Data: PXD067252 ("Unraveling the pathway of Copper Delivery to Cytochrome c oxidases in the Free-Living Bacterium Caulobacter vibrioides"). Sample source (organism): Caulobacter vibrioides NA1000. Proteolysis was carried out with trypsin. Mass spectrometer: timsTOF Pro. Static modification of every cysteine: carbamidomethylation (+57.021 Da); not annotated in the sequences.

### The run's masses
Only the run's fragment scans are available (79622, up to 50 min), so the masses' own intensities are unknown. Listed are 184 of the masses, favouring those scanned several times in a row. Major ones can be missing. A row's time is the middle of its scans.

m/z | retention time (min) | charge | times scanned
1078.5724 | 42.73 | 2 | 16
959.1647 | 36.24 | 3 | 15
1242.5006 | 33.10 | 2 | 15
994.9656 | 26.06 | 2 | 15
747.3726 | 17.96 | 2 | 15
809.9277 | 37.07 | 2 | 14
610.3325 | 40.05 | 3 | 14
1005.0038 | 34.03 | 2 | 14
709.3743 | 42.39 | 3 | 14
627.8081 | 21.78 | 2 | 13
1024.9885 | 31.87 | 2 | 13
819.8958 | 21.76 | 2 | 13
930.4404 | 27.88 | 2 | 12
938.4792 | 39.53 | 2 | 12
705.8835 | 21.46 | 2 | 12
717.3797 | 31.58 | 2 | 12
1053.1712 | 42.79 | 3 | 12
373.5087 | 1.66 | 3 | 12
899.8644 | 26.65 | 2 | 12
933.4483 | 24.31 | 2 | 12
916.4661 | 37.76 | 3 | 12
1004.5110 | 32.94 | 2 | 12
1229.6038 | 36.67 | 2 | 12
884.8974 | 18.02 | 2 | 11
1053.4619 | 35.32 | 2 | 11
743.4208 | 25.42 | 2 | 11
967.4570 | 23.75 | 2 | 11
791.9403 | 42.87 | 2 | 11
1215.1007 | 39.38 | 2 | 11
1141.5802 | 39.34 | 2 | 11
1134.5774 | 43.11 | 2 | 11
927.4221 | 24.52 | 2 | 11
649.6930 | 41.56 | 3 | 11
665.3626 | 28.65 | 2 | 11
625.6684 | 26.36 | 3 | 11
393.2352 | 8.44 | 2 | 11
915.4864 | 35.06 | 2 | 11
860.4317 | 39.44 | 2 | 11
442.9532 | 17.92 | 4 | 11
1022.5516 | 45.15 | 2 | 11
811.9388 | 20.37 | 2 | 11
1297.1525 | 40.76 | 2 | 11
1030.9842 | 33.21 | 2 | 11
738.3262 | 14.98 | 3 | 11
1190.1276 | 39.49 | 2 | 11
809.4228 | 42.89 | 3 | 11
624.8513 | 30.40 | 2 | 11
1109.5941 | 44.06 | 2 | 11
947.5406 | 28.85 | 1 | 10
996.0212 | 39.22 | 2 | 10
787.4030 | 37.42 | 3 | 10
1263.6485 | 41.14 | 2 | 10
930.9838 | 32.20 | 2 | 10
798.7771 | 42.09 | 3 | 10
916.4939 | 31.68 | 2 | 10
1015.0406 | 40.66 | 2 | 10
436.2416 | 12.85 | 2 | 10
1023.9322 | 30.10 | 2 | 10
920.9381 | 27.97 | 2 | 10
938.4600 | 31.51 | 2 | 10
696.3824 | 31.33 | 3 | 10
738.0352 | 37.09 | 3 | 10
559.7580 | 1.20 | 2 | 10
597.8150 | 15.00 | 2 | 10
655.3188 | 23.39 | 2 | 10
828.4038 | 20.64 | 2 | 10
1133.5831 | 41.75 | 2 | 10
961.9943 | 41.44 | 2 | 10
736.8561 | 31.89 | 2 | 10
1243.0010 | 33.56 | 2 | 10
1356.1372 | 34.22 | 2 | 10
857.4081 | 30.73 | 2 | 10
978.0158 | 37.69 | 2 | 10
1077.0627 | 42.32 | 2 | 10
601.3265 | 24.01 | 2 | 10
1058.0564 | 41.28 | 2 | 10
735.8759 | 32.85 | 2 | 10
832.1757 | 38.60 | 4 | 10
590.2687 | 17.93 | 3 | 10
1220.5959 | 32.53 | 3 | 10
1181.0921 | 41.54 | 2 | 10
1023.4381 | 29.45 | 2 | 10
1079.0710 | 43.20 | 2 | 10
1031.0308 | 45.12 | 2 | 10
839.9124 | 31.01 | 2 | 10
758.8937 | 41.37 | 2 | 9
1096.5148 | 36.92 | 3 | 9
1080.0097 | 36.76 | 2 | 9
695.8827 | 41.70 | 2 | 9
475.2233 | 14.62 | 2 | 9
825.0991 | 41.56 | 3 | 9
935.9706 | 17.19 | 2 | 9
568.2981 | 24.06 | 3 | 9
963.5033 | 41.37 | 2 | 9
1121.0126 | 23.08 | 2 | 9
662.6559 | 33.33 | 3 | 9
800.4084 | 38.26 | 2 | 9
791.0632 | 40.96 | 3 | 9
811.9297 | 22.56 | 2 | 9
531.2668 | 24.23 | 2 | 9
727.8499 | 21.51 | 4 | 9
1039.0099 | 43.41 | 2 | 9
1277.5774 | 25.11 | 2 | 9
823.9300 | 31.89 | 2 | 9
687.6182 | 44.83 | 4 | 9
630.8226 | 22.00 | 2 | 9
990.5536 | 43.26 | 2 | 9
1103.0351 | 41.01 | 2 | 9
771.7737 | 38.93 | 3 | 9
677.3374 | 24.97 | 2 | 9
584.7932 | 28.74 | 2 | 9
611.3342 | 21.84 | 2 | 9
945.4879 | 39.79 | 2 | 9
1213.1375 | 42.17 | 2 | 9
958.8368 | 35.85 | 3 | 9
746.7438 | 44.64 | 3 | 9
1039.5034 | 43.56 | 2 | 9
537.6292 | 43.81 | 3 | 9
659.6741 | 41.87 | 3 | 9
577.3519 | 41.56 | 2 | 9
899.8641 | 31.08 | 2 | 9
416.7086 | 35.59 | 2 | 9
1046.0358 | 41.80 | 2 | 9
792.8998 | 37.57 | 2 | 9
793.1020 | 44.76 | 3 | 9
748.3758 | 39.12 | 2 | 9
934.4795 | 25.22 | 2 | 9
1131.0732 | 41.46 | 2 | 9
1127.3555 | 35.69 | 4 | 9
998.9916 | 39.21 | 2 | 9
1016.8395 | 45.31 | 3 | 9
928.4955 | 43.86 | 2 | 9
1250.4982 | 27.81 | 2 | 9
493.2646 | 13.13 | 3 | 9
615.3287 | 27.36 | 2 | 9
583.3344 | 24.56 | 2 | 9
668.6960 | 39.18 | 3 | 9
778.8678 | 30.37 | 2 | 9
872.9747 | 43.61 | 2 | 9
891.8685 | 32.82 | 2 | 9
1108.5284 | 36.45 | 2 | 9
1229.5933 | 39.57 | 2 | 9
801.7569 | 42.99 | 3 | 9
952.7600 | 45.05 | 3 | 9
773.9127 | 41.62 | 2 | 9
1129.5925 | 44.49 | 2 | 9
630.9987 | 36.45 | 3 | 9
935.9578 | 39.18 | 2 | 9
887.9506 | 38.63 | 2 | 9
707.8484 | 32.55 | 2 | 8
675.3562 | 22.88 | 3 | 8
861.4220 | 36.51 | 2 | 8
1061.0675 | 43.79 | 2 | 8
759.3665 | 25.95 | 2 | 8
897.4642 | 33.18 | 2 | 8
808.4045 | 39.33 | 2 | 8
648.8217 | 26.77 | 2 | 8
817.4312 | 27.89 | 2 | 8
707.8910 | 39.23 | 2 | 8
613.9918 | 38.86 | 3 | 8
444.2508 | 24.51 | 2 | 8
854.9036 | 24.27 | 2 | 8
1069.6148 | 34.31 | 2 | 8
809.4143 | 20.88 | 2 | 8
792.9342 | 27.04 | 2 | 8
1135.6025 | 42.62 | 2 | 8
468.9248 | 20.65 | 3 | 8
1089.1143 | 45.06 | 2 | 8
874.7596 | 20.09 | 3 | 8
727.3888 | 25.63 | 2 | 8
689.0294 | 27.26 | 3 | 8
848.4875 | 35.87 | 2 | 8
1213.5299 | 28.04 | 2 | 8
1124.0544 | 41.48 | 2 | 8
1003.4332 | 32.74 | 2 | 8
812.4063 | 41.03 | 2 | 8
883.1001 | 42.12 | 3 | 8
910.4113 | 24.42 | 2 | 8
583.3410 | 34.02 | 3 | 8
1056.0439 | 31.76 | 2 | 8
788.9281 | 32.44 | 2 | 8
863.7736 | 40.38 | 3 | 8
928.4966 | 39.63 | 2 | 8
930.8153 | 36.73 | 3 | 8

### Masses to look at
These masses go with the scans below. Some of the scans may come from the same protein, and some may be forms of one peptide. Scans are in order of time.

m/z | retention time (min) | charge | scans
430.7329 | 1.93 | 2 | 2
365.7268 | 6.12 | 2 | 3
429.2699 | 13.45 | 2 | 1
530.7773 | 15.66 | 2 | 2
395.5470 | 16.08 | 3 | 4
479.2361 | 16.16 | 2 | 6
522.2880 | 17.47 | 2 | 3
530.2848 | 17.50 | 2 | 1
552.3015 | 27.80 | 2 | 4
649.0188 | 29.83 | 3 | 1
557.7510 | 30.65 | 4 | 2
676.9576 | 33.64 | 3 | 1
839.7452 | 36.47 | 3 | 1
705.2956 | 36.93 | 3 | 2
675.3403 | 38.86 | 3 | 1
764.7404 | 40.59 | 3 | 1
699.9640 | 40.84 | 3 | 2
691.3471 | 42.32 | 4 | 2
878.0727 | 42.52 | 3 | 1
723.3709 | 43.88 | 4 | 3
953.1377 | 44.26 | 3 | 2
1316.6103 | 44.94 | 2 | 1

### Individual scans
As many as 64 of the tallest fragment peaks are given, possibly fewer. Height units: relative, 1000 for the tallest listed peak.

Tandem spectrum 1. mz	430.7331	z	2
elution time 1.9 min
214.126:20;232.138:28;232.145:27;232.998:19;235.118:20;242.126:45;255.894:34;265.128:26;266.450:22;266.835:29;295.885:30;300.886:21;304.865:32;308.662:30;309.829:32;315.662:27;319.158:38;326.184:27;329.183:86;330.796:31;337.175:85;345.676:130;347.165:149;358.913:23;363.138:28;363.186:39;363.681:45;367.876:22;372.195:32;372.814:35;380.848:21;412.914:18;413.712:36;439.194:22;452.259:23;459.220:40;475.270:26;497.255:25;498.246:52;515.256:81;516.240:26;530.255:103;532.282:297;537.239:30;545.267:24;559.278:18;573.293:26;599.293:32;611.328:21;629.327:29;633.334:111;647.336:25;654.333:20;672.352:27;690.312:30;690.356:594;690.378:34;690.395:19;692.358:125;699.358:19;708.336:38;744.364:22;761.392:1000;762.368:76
Peak labels: y2 at 232.138, y6-NH3++ at 308.662, b4 at 329.183, y7++ at 345.676, y3 at 347.165, y8-H2O++ at 372.195, y4 at 475.270, y5-NH3 at 515.256, y5 at 532.282, b7 at 629.327, y6 at 633.334, y7-H2O at 672.352, y7 at 690.356, y8-NH3 at 744.364, y8 at 761.392
Match: VAGTGKDGR
Conf.: 99%
Protein: Dihydrolipoyllysine-residue succinyltransferase component of 2-oxoglutarate dehydrogenase complex (sucB, A0A0H3C529)

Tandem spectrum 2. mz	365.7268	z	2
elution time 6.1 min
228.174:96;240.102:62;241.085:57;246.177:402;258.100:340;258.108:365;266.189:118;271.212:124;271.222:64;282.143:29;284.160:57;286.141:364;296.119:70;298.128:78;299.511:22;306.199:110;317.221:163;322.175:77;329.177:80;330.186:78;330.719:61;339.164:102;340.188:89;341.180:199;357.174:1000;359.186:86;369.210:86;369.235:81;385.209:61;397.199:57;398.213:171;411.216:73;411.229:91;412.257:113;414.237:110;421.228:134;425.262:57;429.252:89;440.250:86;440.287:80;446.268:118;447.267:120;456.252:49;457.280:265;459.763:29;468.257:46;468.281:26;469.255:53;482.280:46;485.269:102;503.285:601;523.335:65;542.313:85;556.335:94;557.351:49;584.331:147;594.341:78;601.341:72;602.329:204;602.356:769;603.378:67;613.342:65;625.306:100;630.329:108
Peak labels: b2 at 228.174, y2 at 246.177, int(GEA) at 258.108, b6-NH3++ at 284.160, int(VGE) at 286.141, y3 at 317.221, b4 at 414.237, y4 at 446.268, a5 at 457.280, b5-NH3 at 468.257, b5 at 485.269, y5 at 503.285, b6 at 584.331, y6 at 602.356
Match: KVGEAVK
Conf.: 98%
Protein: Dihydrolipoyllysine-residue succinyltransferase component of 2-oxoglutarate dehydrogenase complex (sucB, A0A0H3C529)

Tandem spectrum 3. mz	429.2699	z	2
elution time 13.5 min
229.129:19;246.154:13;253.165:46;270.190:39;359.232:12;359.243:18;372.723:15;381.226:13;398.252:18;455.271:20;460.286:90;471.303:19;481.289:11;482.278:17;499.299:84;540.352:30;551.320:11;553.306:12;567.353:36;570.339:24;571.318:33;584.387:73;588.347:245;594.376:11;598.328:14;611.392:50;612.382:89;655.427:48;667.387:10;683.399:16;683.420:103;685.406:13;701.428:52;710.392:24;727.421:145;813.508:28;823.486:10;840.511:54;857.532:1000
Peak labels: y2-NH3 at 229.129, y2 at 246.154, b2-NH3 at 253.165, b2 at 270.190, y3 at 359.243, y6++ at 372.723, b3-NH3 at 381.226, b3 at 398.252, y4 at 460.286, a4 at 471.303, b4-H2O at 481.289, b4-NH3 at 482.278, b4 at 499.299, y5-H2O at 570.339, y5-NH3 at 571.318, a5 at 584.387, y5 at 588.347, b5-H2O at 594.376, b5 at 612.382, a6 at 655.427, b6 at 683.420, y6-NH3 at 727.421, p at 857.532
Match: LRQTIAR
Conf.: 99%
Protein: Dihydrolipoyllysine-residue succinyltransferase component of 2-oxoglutarate dehydrogenase complex (sucB, A0A0H3C529)

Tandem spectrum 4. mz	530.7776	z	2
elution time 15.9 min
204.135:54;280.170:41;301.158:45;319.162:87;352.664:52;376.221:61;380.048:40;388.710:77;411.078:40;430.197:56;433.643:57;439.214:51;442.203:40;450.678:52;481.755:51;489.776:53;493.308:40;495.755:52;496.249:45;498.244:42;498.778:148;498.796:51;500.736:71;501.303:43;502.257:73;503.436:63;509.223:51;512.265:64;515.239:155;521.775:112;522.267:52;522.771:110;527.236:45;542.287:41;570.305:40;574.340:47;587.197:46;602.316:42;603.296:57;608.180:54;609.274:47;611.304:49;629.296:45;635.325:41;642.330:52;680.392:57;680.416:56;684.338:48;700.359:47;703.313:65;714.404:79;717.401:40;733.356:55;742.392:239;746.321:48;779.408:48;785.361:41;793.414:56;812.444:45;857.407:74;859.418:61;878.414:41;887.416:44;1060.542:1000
Peak labels: nothing assigned
Match: unidentified

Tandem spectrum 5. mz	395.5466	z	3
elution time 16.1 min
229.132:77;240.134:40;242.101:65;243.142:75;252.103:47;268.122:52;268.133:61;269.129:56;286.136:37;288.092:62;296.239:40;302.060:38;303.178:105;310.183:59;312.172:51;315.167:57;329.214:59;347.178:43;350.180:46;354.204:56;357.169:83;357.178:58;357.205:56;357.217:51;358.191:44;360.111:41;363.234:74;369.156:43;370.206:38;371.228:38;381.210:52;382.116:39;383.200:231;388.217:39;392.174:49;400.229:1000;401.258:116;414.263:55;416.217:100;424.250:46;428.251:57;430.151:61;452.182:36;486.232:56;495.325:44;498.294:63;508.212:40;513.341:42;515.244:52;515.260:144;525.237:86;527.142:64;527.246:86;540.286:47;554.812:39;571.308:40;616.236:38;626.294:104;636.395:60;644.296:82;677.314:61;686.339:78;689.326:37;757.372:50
Peak labels: y2 at 303.178, a3 at 329.214, b3 at 357.217, y3-NH3 at 383.200, y3 at 400.229, b4 at 428.251, y4 at 515.260, y5-H2O at 626.294, y5 at 644.296, y6 at 757.372
Match: VKEAIEDPQR
Conf.: 50%
Next best: VKEALEDPQR, 50%
The I/L forms fit the peaks equally well.
Protein: Dihydrolipoyllysine-residue succinyltransferase component of 2-oxoglutarate dehydrogenase complex (sucB, A0A0H3C529)

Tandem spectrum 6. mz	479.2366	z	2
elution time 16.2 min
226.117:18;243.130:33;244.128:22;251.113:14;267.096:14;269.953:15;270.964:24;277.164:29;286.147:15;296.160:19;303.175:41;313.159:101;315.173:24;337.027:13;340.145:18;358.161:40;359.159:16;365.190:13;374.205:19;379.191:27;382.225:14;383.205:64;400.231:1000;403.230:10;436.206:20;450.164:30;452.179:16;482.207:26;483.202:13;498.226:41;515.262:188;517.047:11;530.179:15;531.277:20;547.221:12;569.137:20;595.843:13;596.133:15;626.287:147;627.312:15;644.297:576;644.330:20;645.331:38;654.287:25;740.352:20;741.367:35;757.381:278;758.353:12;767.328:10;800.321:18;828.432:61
Peak labels: int(PQ) at 226.117, y2-NH3 at 286.147, b3-H2O at 296.160, y2 at 303.175, int(IED) at 358.161, y6++ at 379.191, y3-NH3 at 383.205, y3 at 400.231, y4-NH3 at 498.226, y4 at 515.262, y5-H2O at 626.287, y5 at 644.297, y6-NH3 at 740.352, y6 at 757.381, y7 at 828.432
Match: EAIEDPQR
Conf.: 50%
Next best: EALEDPQR, 50%
The I/L forms fit the peaks equally well.
Protein: Dihydrolipoyllysine-residue succinyltransferase component of 2-oxoglutarate dehydrogenase complex (sucB, A0A0H3C529)

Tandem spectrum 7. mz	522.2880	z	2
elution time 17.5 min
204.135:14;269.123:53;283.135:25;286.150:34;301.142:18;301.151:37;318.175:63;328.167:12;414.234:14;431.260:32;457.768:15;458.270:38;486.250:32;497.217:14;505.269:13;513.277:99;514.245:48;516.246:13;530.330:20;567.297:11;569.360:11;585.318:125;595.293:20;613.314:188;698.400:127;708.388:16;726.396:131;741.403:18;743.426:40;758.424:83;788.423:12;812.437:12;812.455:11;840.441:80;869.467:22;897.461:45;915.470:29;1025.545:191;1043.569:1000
Peak labels: y2 at 204.135, b2-NH3 at 269.123, b2 at 286.150, y3-NH3 at 301.151, y3 at 318.175, int(PMV) at 328.167, y4-NH3 at 414.234, y4 at 431.260, y8++ at 457.768, a4 at 486.250, b4-NH3 at 497.217, p-H2O++ at 513.277, b4 at 514.245, y5 at 530.330, a5 at 585.318, b5 at 613.314, a6 at 698.400, b6-H2O at 708.388, b6 at 726.396, y7-NH3 at 741.403, y7 at 758.424, b7 at 840.441, a8 at 869.467, b8 at 897.461, p at 1043.569
Match: ERPMVINGK
Conf.: 99%
Protein: Dihydrolipoyllysine-residue succinyltransferase component of 2-oxoglutarate dehydrogenase complex (sucB, A0A0H3C529)

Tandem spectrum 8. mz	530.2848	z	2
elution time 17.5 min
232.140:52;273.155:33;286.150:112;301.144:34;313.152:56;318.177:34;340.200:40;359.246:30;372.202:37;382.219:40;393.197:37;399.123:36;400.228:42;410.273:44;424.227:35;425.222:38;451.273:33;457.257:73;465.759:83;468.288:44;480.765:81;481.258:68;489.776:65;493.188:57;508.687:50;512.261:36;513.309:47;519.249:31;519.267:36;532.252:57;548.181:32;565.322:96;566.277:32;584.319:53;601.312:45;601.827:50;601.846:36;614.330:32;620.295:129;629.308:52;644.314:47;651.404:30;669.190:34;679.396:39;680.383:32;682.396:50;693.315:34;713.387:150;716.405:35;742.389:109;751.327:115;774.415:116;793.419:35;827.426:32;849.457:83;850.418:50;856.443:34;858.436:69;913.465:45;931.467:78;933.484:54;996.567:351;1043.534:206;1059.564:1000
Relative to scan 7, the neutral mass is about 15.99 Da heavier. The peaks in common include scan 7's b2 and y3. Shifted by that mass: scan 7's b5 to 629.308, b6 to 742.389, b7 to 856.443, b8 to 913.465, y7 to 774.415.
Peak labels: b2 at 286.150, y3 at 318.177, y8++ at 465.759, y5-NH3 at 513.309, a5 at 601.312, b5 at 629.308, b6 at 742.389, y7 at 774.415, b8-CH4SO at 849.457, b7 at 856.443, b8 at 913.465, p at 1059.564
Match: ERPM(+15.99)VINGK
Conf.: 90%
Protein: Dihydrolipoyllysine-residue succinyltransferase component of 2-oxoglutarate dehydrogenase complex (sucB, A0A0H3C529)

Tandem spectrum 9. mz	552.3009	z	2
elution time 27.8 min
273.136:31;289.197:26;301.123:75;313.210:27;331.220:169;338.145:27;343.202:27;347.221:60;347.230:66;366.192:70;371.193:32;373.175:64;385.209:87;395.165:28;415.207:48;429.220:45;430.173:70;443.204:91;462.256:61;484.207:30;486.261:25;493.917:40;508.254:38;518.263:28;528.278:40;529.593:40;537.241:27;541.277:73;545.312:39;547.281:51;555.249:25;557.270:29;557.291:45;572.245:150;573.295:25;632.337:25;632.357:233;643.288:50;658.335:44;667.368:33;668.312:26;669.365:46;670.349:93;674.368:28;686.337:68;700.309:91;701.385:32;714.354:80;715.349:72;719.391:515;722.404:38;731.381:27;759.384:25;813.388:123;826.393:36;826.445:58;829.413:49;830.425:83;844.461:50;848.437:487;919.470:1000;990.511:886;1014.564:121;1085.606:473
Peak labels: y3 at 347.230, int(SGLD) at 373.175, b4 at 385.209, y4 at 462.256, y6 at 632.357, y7-H2O at 701.385, y7 at 719.391, y8-H2O at 830.425, y8 at 848.437, y9 at 919.470, y10 at 990.511
Match: IAAESGLDLSK
Conf.: 99%
Protein: Dihydrolipoyllysine-residue succinyltransferase component of 2-oxoglutarate dehydrogenase complex (sucB, A0A0H3C529)
Probable co-eluting peptide: AAYHEAGLLGEVDRR (3+, m/z 552.95): y2 at 331.220, b4 at 443.204, y4 at 545.312, b5 at 572.245, b6 at 643.288, b7 at 700.309, y6 at 731.381, b8 at 813.388, y7 at 844.461, y9 at 1014.564, y10 at 1085.606

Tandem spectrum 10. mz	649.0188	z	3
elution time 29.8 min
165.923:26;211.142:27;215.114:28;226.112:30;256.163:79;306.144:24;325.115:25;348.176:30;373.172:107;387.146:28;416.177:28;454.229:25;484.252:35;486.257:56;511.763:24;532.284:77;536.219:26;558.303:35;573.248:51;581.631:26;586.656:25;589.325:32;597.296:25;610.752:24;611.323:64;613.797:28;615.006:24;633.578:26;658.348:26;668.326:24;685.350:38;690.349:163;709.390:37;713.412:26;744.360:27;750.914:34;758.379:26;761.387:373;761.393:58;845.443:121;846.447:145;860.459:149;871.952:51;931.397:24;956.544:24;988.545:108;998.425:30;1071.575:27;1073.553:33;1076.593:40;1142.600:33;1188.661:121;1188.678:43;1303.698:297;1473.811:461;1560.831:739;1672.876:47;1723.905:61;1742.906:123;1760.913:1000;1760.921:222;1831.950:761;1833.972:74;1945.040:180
Compared with scan 9, this peptide measures about 841.45 Da heavier. Moved by the same mass: scan 9's y3 to 1188.661 (y12 here), y4 to 1303.698 (y13 here), y6 to 1473.811 (y15 here), y7 to 1560.831 (y16 here), y9 to 1760.913 (y18 here).
Peak labels: y2-NH3 at 215.114, b3 at 256.163, int(SGLD) at 373.172, b5-H2O at 454.229, y5 at 532.284, y19+++ at 611.323, y7 at 690.349, y8-NH3 at 744.360, y8 at 761.393, y17++ at 845.443, y9 at 860.459, y18-H2O++ at 871.952, y10 at 988.545, y12 at 1188.661, y13 at 1303.698, y15 at 1473.811, y16 at 1560.831, y18-H2O at 1742.906, y18 at 1760.913, y19 at 1831.950, p at 1945.040
Match: IAAESGLDLSKVAGTGKDGR
Conf.: 99%
Protein: Dihydrolipoyllysine-residue succinyltransferase component of 2-oxoglutarate dehydrogenase complex (sucB, A0A0H3C529)

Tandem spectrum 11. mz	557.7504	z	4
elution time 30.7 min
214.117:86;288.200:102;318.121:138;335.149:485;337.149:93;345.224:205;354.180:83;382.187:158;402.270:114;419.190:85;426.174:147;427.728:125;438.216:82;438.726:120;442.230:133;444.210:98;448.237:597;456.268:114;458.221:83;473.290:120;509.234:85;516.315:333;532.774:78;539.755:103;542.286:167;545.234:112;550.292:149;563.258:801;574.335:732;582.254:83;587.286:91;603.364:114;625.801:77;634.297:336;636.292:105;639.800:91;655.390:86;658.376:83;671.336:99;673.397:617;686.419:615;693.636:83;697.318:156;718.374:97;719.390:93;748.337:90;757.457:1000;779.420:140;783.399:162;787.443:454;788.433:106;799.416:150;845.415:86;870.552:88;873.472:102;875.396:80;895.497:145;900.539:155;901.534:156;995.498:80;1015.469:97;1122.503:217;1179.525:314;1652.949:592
Peak labels: y2-NH3 at 318.121, y2 at 335.149, int(FGVD) at 419.190, y3 at 448.237, y10-NH3++ at 545.234, y4 at 563.258, y5 at 634.297, b11++ at 639.800, b12++ at 697.318, y6 at 748.337, b9 at 1122.503, b10 at 1179.525
Match: AKHDYMQTFGVDSNADICR
Conf.: 99%
Protein: Ribonucleoside-diphosphate reductase subunit beta (CCNA_00261, A0A0H3C4U9)

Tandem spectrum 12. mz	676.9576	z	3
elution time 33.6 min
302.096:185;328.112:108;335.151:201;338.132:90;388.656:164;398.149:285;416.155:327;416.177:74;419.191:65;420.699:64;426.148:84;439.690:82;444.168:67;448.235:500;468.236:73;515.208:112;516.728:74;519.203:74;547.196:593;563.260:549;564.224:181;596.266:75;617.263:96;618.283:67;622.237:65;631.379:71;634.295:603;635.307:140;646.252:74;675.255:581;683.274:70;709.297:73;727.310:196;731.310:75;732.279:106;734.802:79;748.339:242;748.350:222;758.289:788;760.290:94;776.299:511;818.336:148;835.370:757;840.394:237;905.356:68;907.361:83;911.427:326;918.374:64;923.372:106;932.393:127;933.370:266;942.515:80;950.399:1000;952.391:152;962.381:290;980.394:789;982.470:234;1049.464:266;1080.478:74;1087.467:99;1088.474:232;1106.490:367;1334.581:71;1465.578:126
Against scan 11, the neutral mass is about 199.12 Da lighter. The peaks in common include scan 11's y2, y3, y4, y5 and y6. Moved by the same mass: that scan's b9 to 923.372 (b7 here), b10 to 980.394 (b8 here).
Peak labels: y2 at 335.151, b5++ at 338.132, b6++ at 388.656, b3-H2O at 398.149, b3 at 416.155, int(VDSN) at 416.177, int(FGVD) at 419.191, y3 at 448.235, y9-NH3++ at 516.728, a4 at 519.203, b4 at 547.196, y4 at 563.260, y5-NH3 at 617.263, y11-H2O++ at 618.283, y5 at 634.295, b5 at 675.255, y6-NH3 at 731.310, y6 at 748.339, b6-H2O at 758.289, b6 at 776.299, y7-NH3 at 818.336, y7 at 835.370, b7-H2O at 905.356, b7 at 923.372, y8-H2O at 932.393, y8-NH3 at 933.370, y8 at 950.399, a8 at 952.391, b8-H2O at 962.381, b8 at 980.394, y9 at 1049.464, y10-H2O at 1088.474, y10 at 1106.490
Match: HDYMQTFGVDSNADICR
Conf.: 99%
Protein: Ribonucleoside-diphosphate reductase subunit beta (CCNA_00261, A0A0H3C4U9)

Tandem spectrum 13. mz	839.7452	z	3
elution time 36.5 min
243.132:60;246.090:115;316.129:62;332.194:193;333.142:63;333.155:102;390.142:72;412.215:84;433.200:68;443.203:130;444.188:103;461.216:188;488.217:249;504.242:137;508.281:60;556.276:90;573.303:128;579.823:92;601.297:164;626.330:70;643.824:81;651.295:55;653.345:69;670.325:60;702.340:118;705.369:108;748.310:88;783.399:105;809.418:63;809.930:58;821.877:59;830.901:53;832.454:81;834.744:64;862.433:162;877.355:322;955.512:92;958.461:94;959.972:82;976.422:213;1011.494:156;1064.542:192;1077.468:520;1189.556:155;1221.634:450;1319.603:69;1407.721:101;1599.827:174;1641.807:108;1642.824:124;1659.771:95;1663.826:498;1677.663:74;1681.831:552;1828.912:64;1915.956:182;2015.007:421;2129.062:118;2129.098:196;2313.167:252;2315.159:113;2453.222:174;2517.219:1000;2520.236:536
Peak labels: b4 at 390.142, y6 at 705.369, y8 at 955.512, y16++ at 958.461, y18++ at 1064.542, y14 at 1642.824, y15 at 1828.912, y16 at 1915.956, y17 at 2015.007, y20 at 2313.167, p at 2517.219
Match: GM(+15.99)GQIVSWSIRDESLHCDGIIK
Conf.: 90%
Protein: Ribonucleoside-diphosphate reductase subunit beta (CCNA_00261, A0A0H3C4U9)
Probable co-eluting peptide: GMGLEITVEDEAEER (2+, m/z 839.39): b3 at 246.090, b5 at 488.217, y4 at 504.242, y6 at 748.310, y7 at 877.355, y8 at 976.422, y9 at 1077.468, y11 at 1319.603

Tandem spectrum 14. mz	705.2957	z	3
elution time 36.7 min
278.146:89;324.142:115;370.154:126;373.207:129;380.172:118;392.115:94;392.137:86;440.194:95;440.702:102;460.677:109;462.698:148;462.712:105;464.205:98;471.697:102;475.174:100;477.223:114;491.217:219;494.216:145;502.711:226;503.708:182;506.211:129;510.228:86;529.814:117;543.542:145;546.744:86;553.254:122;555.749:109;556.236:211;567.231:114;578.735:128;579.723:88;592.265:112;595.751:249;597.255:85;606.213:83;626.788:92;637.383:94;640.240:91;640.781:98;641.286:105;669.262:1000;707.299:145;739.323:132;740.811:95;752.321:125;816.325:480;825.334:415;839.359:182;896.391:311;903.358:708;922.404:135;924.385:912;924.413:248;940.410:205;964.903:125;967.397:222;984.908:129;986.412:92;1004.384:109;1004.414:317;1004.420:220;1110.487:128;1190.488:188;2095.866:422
Peak labels: int(DEM(+15.99)) at 392.115, b9++ at 462.698, b4-H2O at 491.217, y8++ at 502.711, b10-H2O++ at 546.744, b10++ at 555.749, y9++ at 595.751, b11-H2O++ at 597.255, b12-H2O++ at 640.781, b12-H2O++ M+1 at 641.286, y5 at 669.262, y6 at 816.325, b8 at 825.334, y7 at 903.358, b9 at 924.385, y8-CH4SO at 940.410, y16++ at 964.903, y8-H2O at 986.412, y8 at 1004.414, b10 at 1110.487, y9 at 1190.488
Match: GQWHGSDGVWTSFDEM(+15.99)MK
Conf.: 50%
Next best: GQWHGSDGVWTSFDEMM(+15.99)K, 40%
Localization is not certain.
Protein: Ribonucleoside-diphosphate reductase subunit beta (CCNA_00261, A0A0H3C4U9)

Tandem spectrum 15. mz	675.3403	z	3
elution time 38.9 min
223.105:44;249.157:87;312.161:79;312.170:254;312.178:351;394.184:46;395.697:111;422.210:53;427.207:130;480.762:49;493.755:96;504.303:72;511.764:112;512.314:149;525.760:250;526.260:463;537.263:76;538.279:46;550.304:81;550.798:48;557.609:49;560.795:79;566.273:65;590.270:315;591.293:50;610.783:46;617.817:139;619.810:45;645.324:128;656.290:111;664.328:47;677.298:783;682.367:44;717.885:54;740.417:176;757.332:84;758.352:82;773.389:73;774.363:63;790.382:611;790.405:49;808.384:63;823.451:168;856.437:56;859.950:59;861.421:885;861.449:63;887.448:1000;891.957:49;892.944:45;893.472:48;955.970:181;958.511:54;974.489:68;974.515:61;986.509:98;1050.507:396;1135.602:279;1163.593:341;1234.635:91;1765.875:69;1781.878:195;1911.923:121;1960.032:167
Peak labels: y2 at 312.178, y6++ at 395.697, y7-H2O++ at 422.210, y3 at 427.207, b4 at 512.314, b8++ at 525.760, y4 at 590.270, b10++ at 617.817, y5 at 677.298, b12++ at 717.885, b6 at 740.417, y6 at 790.382, b13-H2O++ at 790.405, b7-CH4SO at 823.451, y7 at 861.421, b7 at 887.448, y15++ at 955.970, y8 at 974.515, b8-CH4SO at 986.509, b8 at 1050.507, a9 at 1135.602, b9 at 1163.593, b10 at 1234.635, y14 at 1781.878
Match: IEIRPMM(+15.99)YLALSYDHR
Conf.: 90%
Next best: IEIRPM(+15.99)MYLALSYDHR, 5%
Localization is not certain.
Protein: Dihydrolipoyllysine-residue succinyltransferase component of 2-oxoglutarate dehydrogenase complex (sucB, A0A0H3C529)

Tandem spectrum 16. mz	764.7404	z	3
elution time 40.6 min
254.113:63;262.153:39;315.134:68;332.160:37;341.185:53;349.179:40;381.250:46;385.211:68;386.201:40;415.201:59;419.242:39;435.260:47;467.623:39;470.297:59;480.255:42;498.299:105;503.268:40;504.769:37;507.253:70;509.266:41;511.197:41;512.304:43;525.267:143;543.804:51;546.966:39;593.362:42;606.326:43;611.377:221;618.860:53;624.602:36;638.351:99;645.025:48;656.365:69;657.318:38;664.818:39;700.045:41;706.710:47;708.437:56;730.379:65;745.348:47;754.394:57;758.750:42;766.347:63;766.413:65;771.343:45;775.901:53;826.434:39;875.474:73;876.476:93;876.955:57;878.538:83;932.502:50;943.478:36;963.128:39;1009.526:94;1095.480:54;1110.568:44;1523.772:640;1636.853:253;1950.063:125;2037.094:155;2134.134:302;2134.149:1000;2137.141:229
Peak labels: int(ILPG) at 381.250, int(PSSL) at 385.211, int(PGLM(+15.99)) at 415.201, y3 at 419.242, y9++ at 504.769, b6-H2O at 525.267, int(PSSLIL) at 611.377, b7-H2O at 638.351, b7 at 656.365, y16++ at 875.474, y14 at 1523.772, y15 at 1636.853, y18 at 1950.063, y19 at 2037.094, y20 at 2134.134
Match: SAPSSLILPGLM(+15.99)TPSGGYKPFR
Conf.: 90%
Protein: Ribonucleoside-diphosphate reductase subunit beta (CCNA_00261, A0A0H3C4U9)

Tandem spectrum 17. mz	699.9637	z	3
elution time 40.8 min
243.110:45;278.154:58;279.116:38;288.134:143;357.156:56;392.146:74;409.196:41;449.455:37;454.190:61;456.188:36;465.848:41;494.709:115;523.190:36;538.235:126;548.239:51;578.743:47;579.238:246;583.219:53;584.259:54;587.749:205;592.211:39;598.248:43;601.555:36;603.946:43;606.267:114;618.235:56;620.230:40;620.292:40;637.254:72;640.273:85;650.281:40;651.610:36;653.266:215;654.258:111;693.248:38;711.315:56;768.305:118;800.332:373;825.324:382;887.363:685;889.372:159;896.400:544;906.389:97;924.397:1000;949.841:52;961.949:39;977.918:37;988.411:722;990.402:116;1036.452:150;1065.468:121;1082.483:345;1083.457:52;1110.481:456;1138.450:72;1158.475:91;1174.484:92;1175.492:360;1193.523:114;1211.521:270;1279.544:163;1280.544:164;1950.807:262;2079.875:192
Peak labels: y2 at 278.154, int(WT) at 288.134, int(FDE) at 392.146, y3 at 409.196, b9-NH3++ at 454.190, y8++ at 494.709, y4 at 538.235, b5-H2O at 548.239, y9-H2O++ at 578.743, y9-NH3++ at 579.238, y9++ at 587.749, b11++ at 606.267, y5 at 653.266, b7 at 768.305, y6 at 800.332, b8 at 825.324, y7 at 887.363, a9 at 896.400, b9-H2O at 906.389, b9 at 924.397, y8 at 988.411, a10 at 1082.483, b10 at 1110.481, y9 at 1174.484, b11-H2O at 1193.523, b11 at 1211.521, b12-H2O at 1280.544
Match: GQWHGSDGVWTSFDEMMK
Conf.: 99%
Protein: Ribonucleoside-diphosphate reductase subunit beta (CCNA_00261, A0A0H3C4U9)

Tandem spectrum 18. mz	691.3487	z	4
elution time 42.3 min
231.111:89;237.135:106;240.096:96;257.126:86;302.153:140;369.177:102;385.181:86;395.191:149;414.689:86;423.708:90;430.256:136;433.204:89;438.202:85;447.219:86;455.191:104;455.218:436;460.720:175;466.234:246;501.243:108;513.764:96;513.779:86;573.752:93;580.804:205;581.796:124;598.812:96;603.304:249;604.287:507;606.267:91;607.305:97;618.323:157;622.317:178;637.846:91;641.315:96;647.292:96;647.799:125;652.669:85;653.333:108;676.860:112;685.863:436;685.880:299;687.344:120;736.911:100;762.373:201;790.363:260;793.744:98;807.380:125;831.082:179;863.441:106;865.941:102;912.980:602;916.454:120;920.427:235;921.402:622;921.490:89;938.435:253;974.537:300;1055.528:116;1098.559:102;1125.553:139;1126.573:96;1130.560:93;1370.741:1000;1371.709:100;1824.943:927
Peak labels: int(VH) at 237.135, b2-NH3 at 240.096, b2 at 257.126, b5-H2O++ at 302.153, b3 at 385.181, b6-H2O++ at 395.191, y7++ at 430.256, int(HWM) at 455.191, int(PEEV) at 455.218, b7-H2O++ at 460.720, y10++ at 580.804, b5-H2O at 603.304, b5-NH3 at 604.287, y5 at 618.323, b10++ at 647.292, b10++ M+1 at 647.799, y17+++ at 652.669, y12-H2O++ at 676.860, y12++ at 685.863, b6-NH3 at 790.363, y16++ at 912.980, b7-H2O at 920.427, b7-NH3 at 921.402, b7 at 938.435, y8 at 974.537, b19++ at 1130.560, y12 at 1370.741, y16 at 1824.943
Match: QQQVHWMPEEVPLGEDLKDWAVK
Conf.: 99%
Protein: Ribonucleoside-diphosphate reductase subunit beta (CCNA_00261, A0A0H3C4U9)

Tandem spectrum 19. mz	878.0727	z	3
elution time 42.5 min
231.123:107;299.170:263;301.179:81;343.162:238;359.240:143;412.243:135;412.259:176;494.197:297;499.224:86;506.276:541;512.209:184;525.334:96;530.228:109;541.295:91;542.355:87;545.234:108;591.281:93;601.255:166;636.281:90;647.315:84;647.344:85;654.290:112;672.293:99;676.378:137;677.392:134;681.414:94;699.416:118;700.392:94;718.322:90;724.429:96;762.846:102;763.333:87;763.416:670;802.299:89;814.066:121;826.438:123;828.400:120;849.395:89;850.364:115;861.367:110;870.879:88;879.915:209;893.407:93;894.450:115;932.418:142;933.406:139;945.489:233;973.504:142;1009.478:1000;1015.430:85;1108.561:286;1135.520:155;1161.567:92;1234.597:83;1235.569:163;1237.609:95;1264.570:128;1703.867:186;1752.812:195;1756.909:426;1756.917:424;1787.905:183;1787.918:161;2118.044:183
Peak labels: int(NEV) at 343.162, y3 at 359.240, y4 at 506.276, b5-H2O at 512.209, b5 at 530.228, b6 at 601.255, b7-H2O at 654.290, b7 at 672.293, y6 at 676.378, y7-CH4SO at 699.416, y7 at 763.416, b8-NH3 at 802.299, y8 at 894.450, b9 at 932.418, y9-CH4SO at 945.489, y9 at 1009.478, y10 at 1108.561, y11 at 1237.609, b12-NH3 at 1264.570
Match: EAQNSAAM(+15.99)LTTFNEVDMSAVM(+15.99)ALR
Conf.: 99%
Protein: Dihydrolipoyllysine-residue succinyltransferase component of 2-oxoglutarate dehydrogenase complex (sucB, A0A0H3C529)

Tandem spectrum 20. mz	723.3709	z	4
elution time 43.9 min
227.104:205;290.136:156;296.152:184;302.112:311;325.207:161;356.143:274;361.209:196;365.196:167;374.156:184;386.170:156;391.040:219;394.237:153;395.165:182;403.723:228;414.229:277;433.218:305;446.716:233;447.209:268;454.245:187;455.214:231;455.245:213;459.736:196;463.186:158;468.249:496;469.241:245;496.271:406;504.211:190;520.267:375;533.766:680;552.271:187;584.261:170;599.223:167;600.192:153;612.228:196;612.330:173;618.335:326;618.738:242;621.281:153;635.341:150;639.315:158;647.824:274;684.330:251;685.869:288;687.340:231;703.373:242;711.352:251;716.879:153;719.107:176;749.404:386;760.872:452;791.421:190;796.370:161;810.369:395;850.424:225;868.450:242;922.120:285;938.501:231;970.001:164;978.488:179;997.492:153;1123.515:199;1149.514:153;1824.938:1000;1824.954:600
Against scan 18, the neutral mass is about 128.09 Da heavier. Recurring here: that scan's y5, y12++ and y16.
Peak labels: int(PEE) at 356.143, y6-NH3++ at 365.196, int(PEEV) at 455.214, b7-NH3++ at 459.736, b7++ at 468.249, b8++ at 533.766, y5 at 618.335, y12++ at 685.869, p-NH3++++ at 719.107, b6 at 749.404, b12++ at 760.872, y14-NH3++ at 791.421, y17++ at 978.488, y16 at 1824.938
Match: KQQQVHWMPEEVPLGEDLKDWAVK
Conf.: 60%
Protein: Ribonucleoside-diphosphate reductase subunit beta (CCNA_00261, A0A0H3C4U9), if the peptide is right

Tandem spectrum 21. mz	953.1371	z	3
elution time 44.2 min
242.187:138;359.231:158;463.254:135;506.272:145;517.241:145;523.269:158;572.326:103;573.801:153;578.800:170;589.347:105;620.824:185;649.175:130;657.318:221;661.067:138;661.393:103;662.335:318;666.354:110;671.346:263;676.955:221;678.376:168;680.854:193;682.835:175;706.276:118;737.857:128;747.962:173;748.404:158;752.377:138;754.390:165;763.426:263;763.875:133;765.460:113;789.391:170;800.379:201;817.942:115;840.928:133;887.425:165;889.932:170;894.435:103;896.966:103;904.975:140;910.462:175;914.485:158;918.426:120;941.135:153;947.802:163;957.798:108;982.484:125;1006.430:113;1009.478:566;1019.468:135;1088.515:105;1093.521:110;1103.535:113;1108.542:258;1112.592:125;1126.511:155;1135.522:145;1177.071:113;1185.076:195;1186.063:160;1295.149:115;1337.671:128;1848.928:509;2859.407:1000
Against scan 19, this peptide measures about 225.19 Da heavier. Shared peaks include that scan's y4, y7, y9 and y10.
Peak labels: b2 at 242.187, int(LTTF) at 463.254, y4 at 506.272, b12-H2O++ at 620.824, b6-H2O at 666.354, b13-H2O++ at 671.346, y7 at 763.426, y14++ at 800.379, b18++ at 982.484, y9 at 1009.478, y10 at 1108.542, y21-H2O++ at 1135.522, b17 at 1848.928
Match: LKEAQNSAAMLTTFNEVDMSAVM(+15.99)ALR
Conf.: 55%
Next best: LKEAQNSAAMLTTFNEVDM(+15.99)SAVMALR, 30%
Localization is not certain.
Protein: Dihydrolipoyllysine-residue succinyltransferase component of 2-oxoglutarate dehydrogenase complex (sucB, A0A0H3C529)

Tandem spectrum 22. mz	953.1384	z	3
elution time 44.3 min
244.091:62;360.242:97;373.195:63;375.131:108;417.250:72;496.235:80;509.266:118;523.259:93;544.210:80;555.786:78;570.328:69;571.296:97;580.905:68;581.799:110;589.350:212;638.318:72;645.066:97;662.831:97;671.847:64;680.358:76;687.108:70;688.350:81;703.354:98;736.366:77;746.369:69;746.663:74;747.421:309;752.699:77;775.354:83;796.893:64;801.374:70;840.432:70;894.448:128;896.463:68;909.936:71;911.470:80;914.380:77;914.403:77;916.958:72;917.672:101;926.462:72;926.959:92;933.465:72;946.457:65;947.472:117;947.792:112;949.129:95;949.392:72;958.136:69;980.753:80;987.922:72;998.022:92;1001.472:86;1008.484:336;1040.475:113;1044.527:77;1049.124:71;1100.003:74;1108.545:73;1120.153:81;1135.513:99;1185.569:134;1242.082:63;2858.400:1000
Peak labels: y9-H2O++ at 496.235, b5 at 570.328, y5 at 589.350, b13-NH3++ at 671.847, b13++ at 680.358, y7 at 747.421, y8 at 894.448, b9-NH3 at 896.463, p-NH3+++ at 947.472, y18++ at 1008.484, b10 at 1044.527, y10 at 1108.545, y21-H2O++ at 1135.513
Match: LKEAQNSAAMLTTFNEVDM(+15.99)SAVMALR
Conf.: 90%
Protein: Dihydrolipoyllysine-residue succinyltransferase component of 2-oxoglutarate dehydrogenase complex (sucB, A0A0H3C529)

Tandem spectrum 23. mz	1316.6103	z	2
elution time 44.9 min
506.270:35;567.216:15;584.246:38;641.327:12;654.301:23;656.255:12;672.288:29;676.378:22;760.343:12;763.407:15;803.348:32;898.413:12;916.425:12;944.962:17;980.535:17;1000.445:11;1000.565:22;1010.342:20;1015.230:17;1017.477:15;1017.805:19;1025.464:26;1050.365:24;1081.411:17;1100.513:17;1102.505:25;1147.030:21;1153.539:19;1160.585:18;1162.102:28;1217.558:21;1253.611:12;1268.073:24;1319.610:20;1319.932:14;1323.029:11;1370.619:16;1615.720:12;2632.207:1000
The same neutral mass as scan 19, in a different charge state, but 2 min later. A modification may sit on another residue here, which would move the fragments between the two sites. Shared peaks include scan 19's b7, y4, y6 and y7.
Peak labels: y4 at 506.270, b7 at 672.288, y6 at 676.378, y7 at 763.407, b8 at 803.348, b9-H2O at 898.413, b9 at 916.425, b10-NH3 at 1000.445, b10 at 1017.477, y9 at 1025.464, b11-H2O at 1100.513, y11 at 1253.611, y14 at 1615.720
Match: EAQNSAAMLTTFNEVDM(+15.99)SAVM(+15.99)ALR
Conf.: 90%
Protein: Dihydrolipoyllysine-residue succinyltransferase component of 2-oxoglutarate dehydrogenase complex (sucB, A0A0H3C529)

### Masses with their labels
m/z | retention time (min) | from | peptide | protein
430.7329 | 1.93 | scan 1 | VAGTGKDGR | sucB
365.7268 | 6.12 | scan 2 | KVGEAVK | sucB
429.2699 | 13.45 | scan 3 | LRQTIAR | sucB
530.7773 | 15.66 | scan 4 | unassigned | -
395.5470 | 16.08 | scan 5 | VKEAIEDPQR (I or L uncertain) | sucB
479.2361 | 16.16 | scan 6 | EAIEDPQR (I or L uncertain) | sucB
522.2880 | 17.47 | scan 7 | ERPMVINGK | sucB
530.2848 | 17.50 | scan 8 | ERPM(+15.99)VINGK | sucB
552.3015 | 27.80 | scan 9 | IAAESGLDLSK | sucB
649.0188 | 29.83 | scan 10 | IAAESGLDLSKVAGTGKDGR | sucB
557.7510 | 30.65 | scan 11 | AKHDYMQTFGVDSNADICR | Ribonucleoside-diphosphate reductase subunit beta (A0A0H3C4U9)
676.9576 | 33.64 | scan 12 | HDYMQTFGVDSNADICR | Ribonucleoside-diphosphate reductase subunit beta (A0A0H3C4U9)
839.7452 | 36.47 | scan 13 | GM(+15.99)GQIVSWSIRDESLHCDGIIK | Ribonucleoside-diphosphate reductase subunit beta (A0A0H3C4U9)
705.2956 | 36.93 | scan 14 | GQWHGSDGVWTSFDEM(+15.99)MK (site uncertain) | Ribonucleoside-diphosphate reductase subunit beta (A0A0H3C4U9)
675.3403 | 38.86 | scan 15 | IEIRPMM(+15.99)YLALSYDHR (site uncertain) | sucB
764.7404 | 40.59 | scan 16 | SAPSSLILPGLM(+15.99)TPSGGYKPFR | Ribonucleoside-diphosphate reductase subunit beta (A0A0H3C4U9)
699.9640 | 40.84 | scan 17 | GQWHGSDGVWTSFDEMMK | Ribonucleoside-diphosphate reductase subunit beta (A0A0H3C4U9)
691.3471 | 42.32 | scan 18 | QQQVHWMPEEVPLGEDLKDWAVK | Ribonucleoside-diphosphate reductase subunit beta (A0A0H3C4U9)
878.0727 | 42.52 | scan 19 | EAQNSAAM(+15.99)LTTFNEVDMSAVM(+15.99)ALR | sucB
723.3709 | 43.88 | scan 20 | KQQQVHWMPEEVPLGEDLKDWAVK (uncertain) | Ribonucleoside-diphosphate reductase subunit beta (A0A0H3C4U9), if the peptide is right
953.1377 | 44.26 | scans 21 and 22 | LKEAQNSAAMLTTFNEVDM(+15.99)SAVMALR | sucB
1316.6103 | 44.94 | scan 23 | EAQNSAAMLTTFNEVDM(+15.99)SAVM(+15.99)ALR | sucB

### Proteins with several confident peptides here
- Scans 1, 2, 3, 5, 6, 7, 8, 9, 10, 15, 19, 21, 22 and 23: 11 peptides of Dihydrolipoyllysine-residue succinyltransferase component of 2-oxoglutarate dehydrogenase complex (sucB, A0A0H3C529). These scans cover residues 24-30, 121-140, 181-187, 189-214, 350-374 and 388-397 of its 402 residues.
- Scans 11, 12, 13, 14, 16, 17 and 18: 6 peptides of Ribonucleoside-diphosphate reductase subunit beta (CCNA_00261, A0A0H3C4U9). These scans cover residues 2-23, 34-56, 139-157, 189-210 and 320-337 of its 347 residues. Scan 20 may belong here too.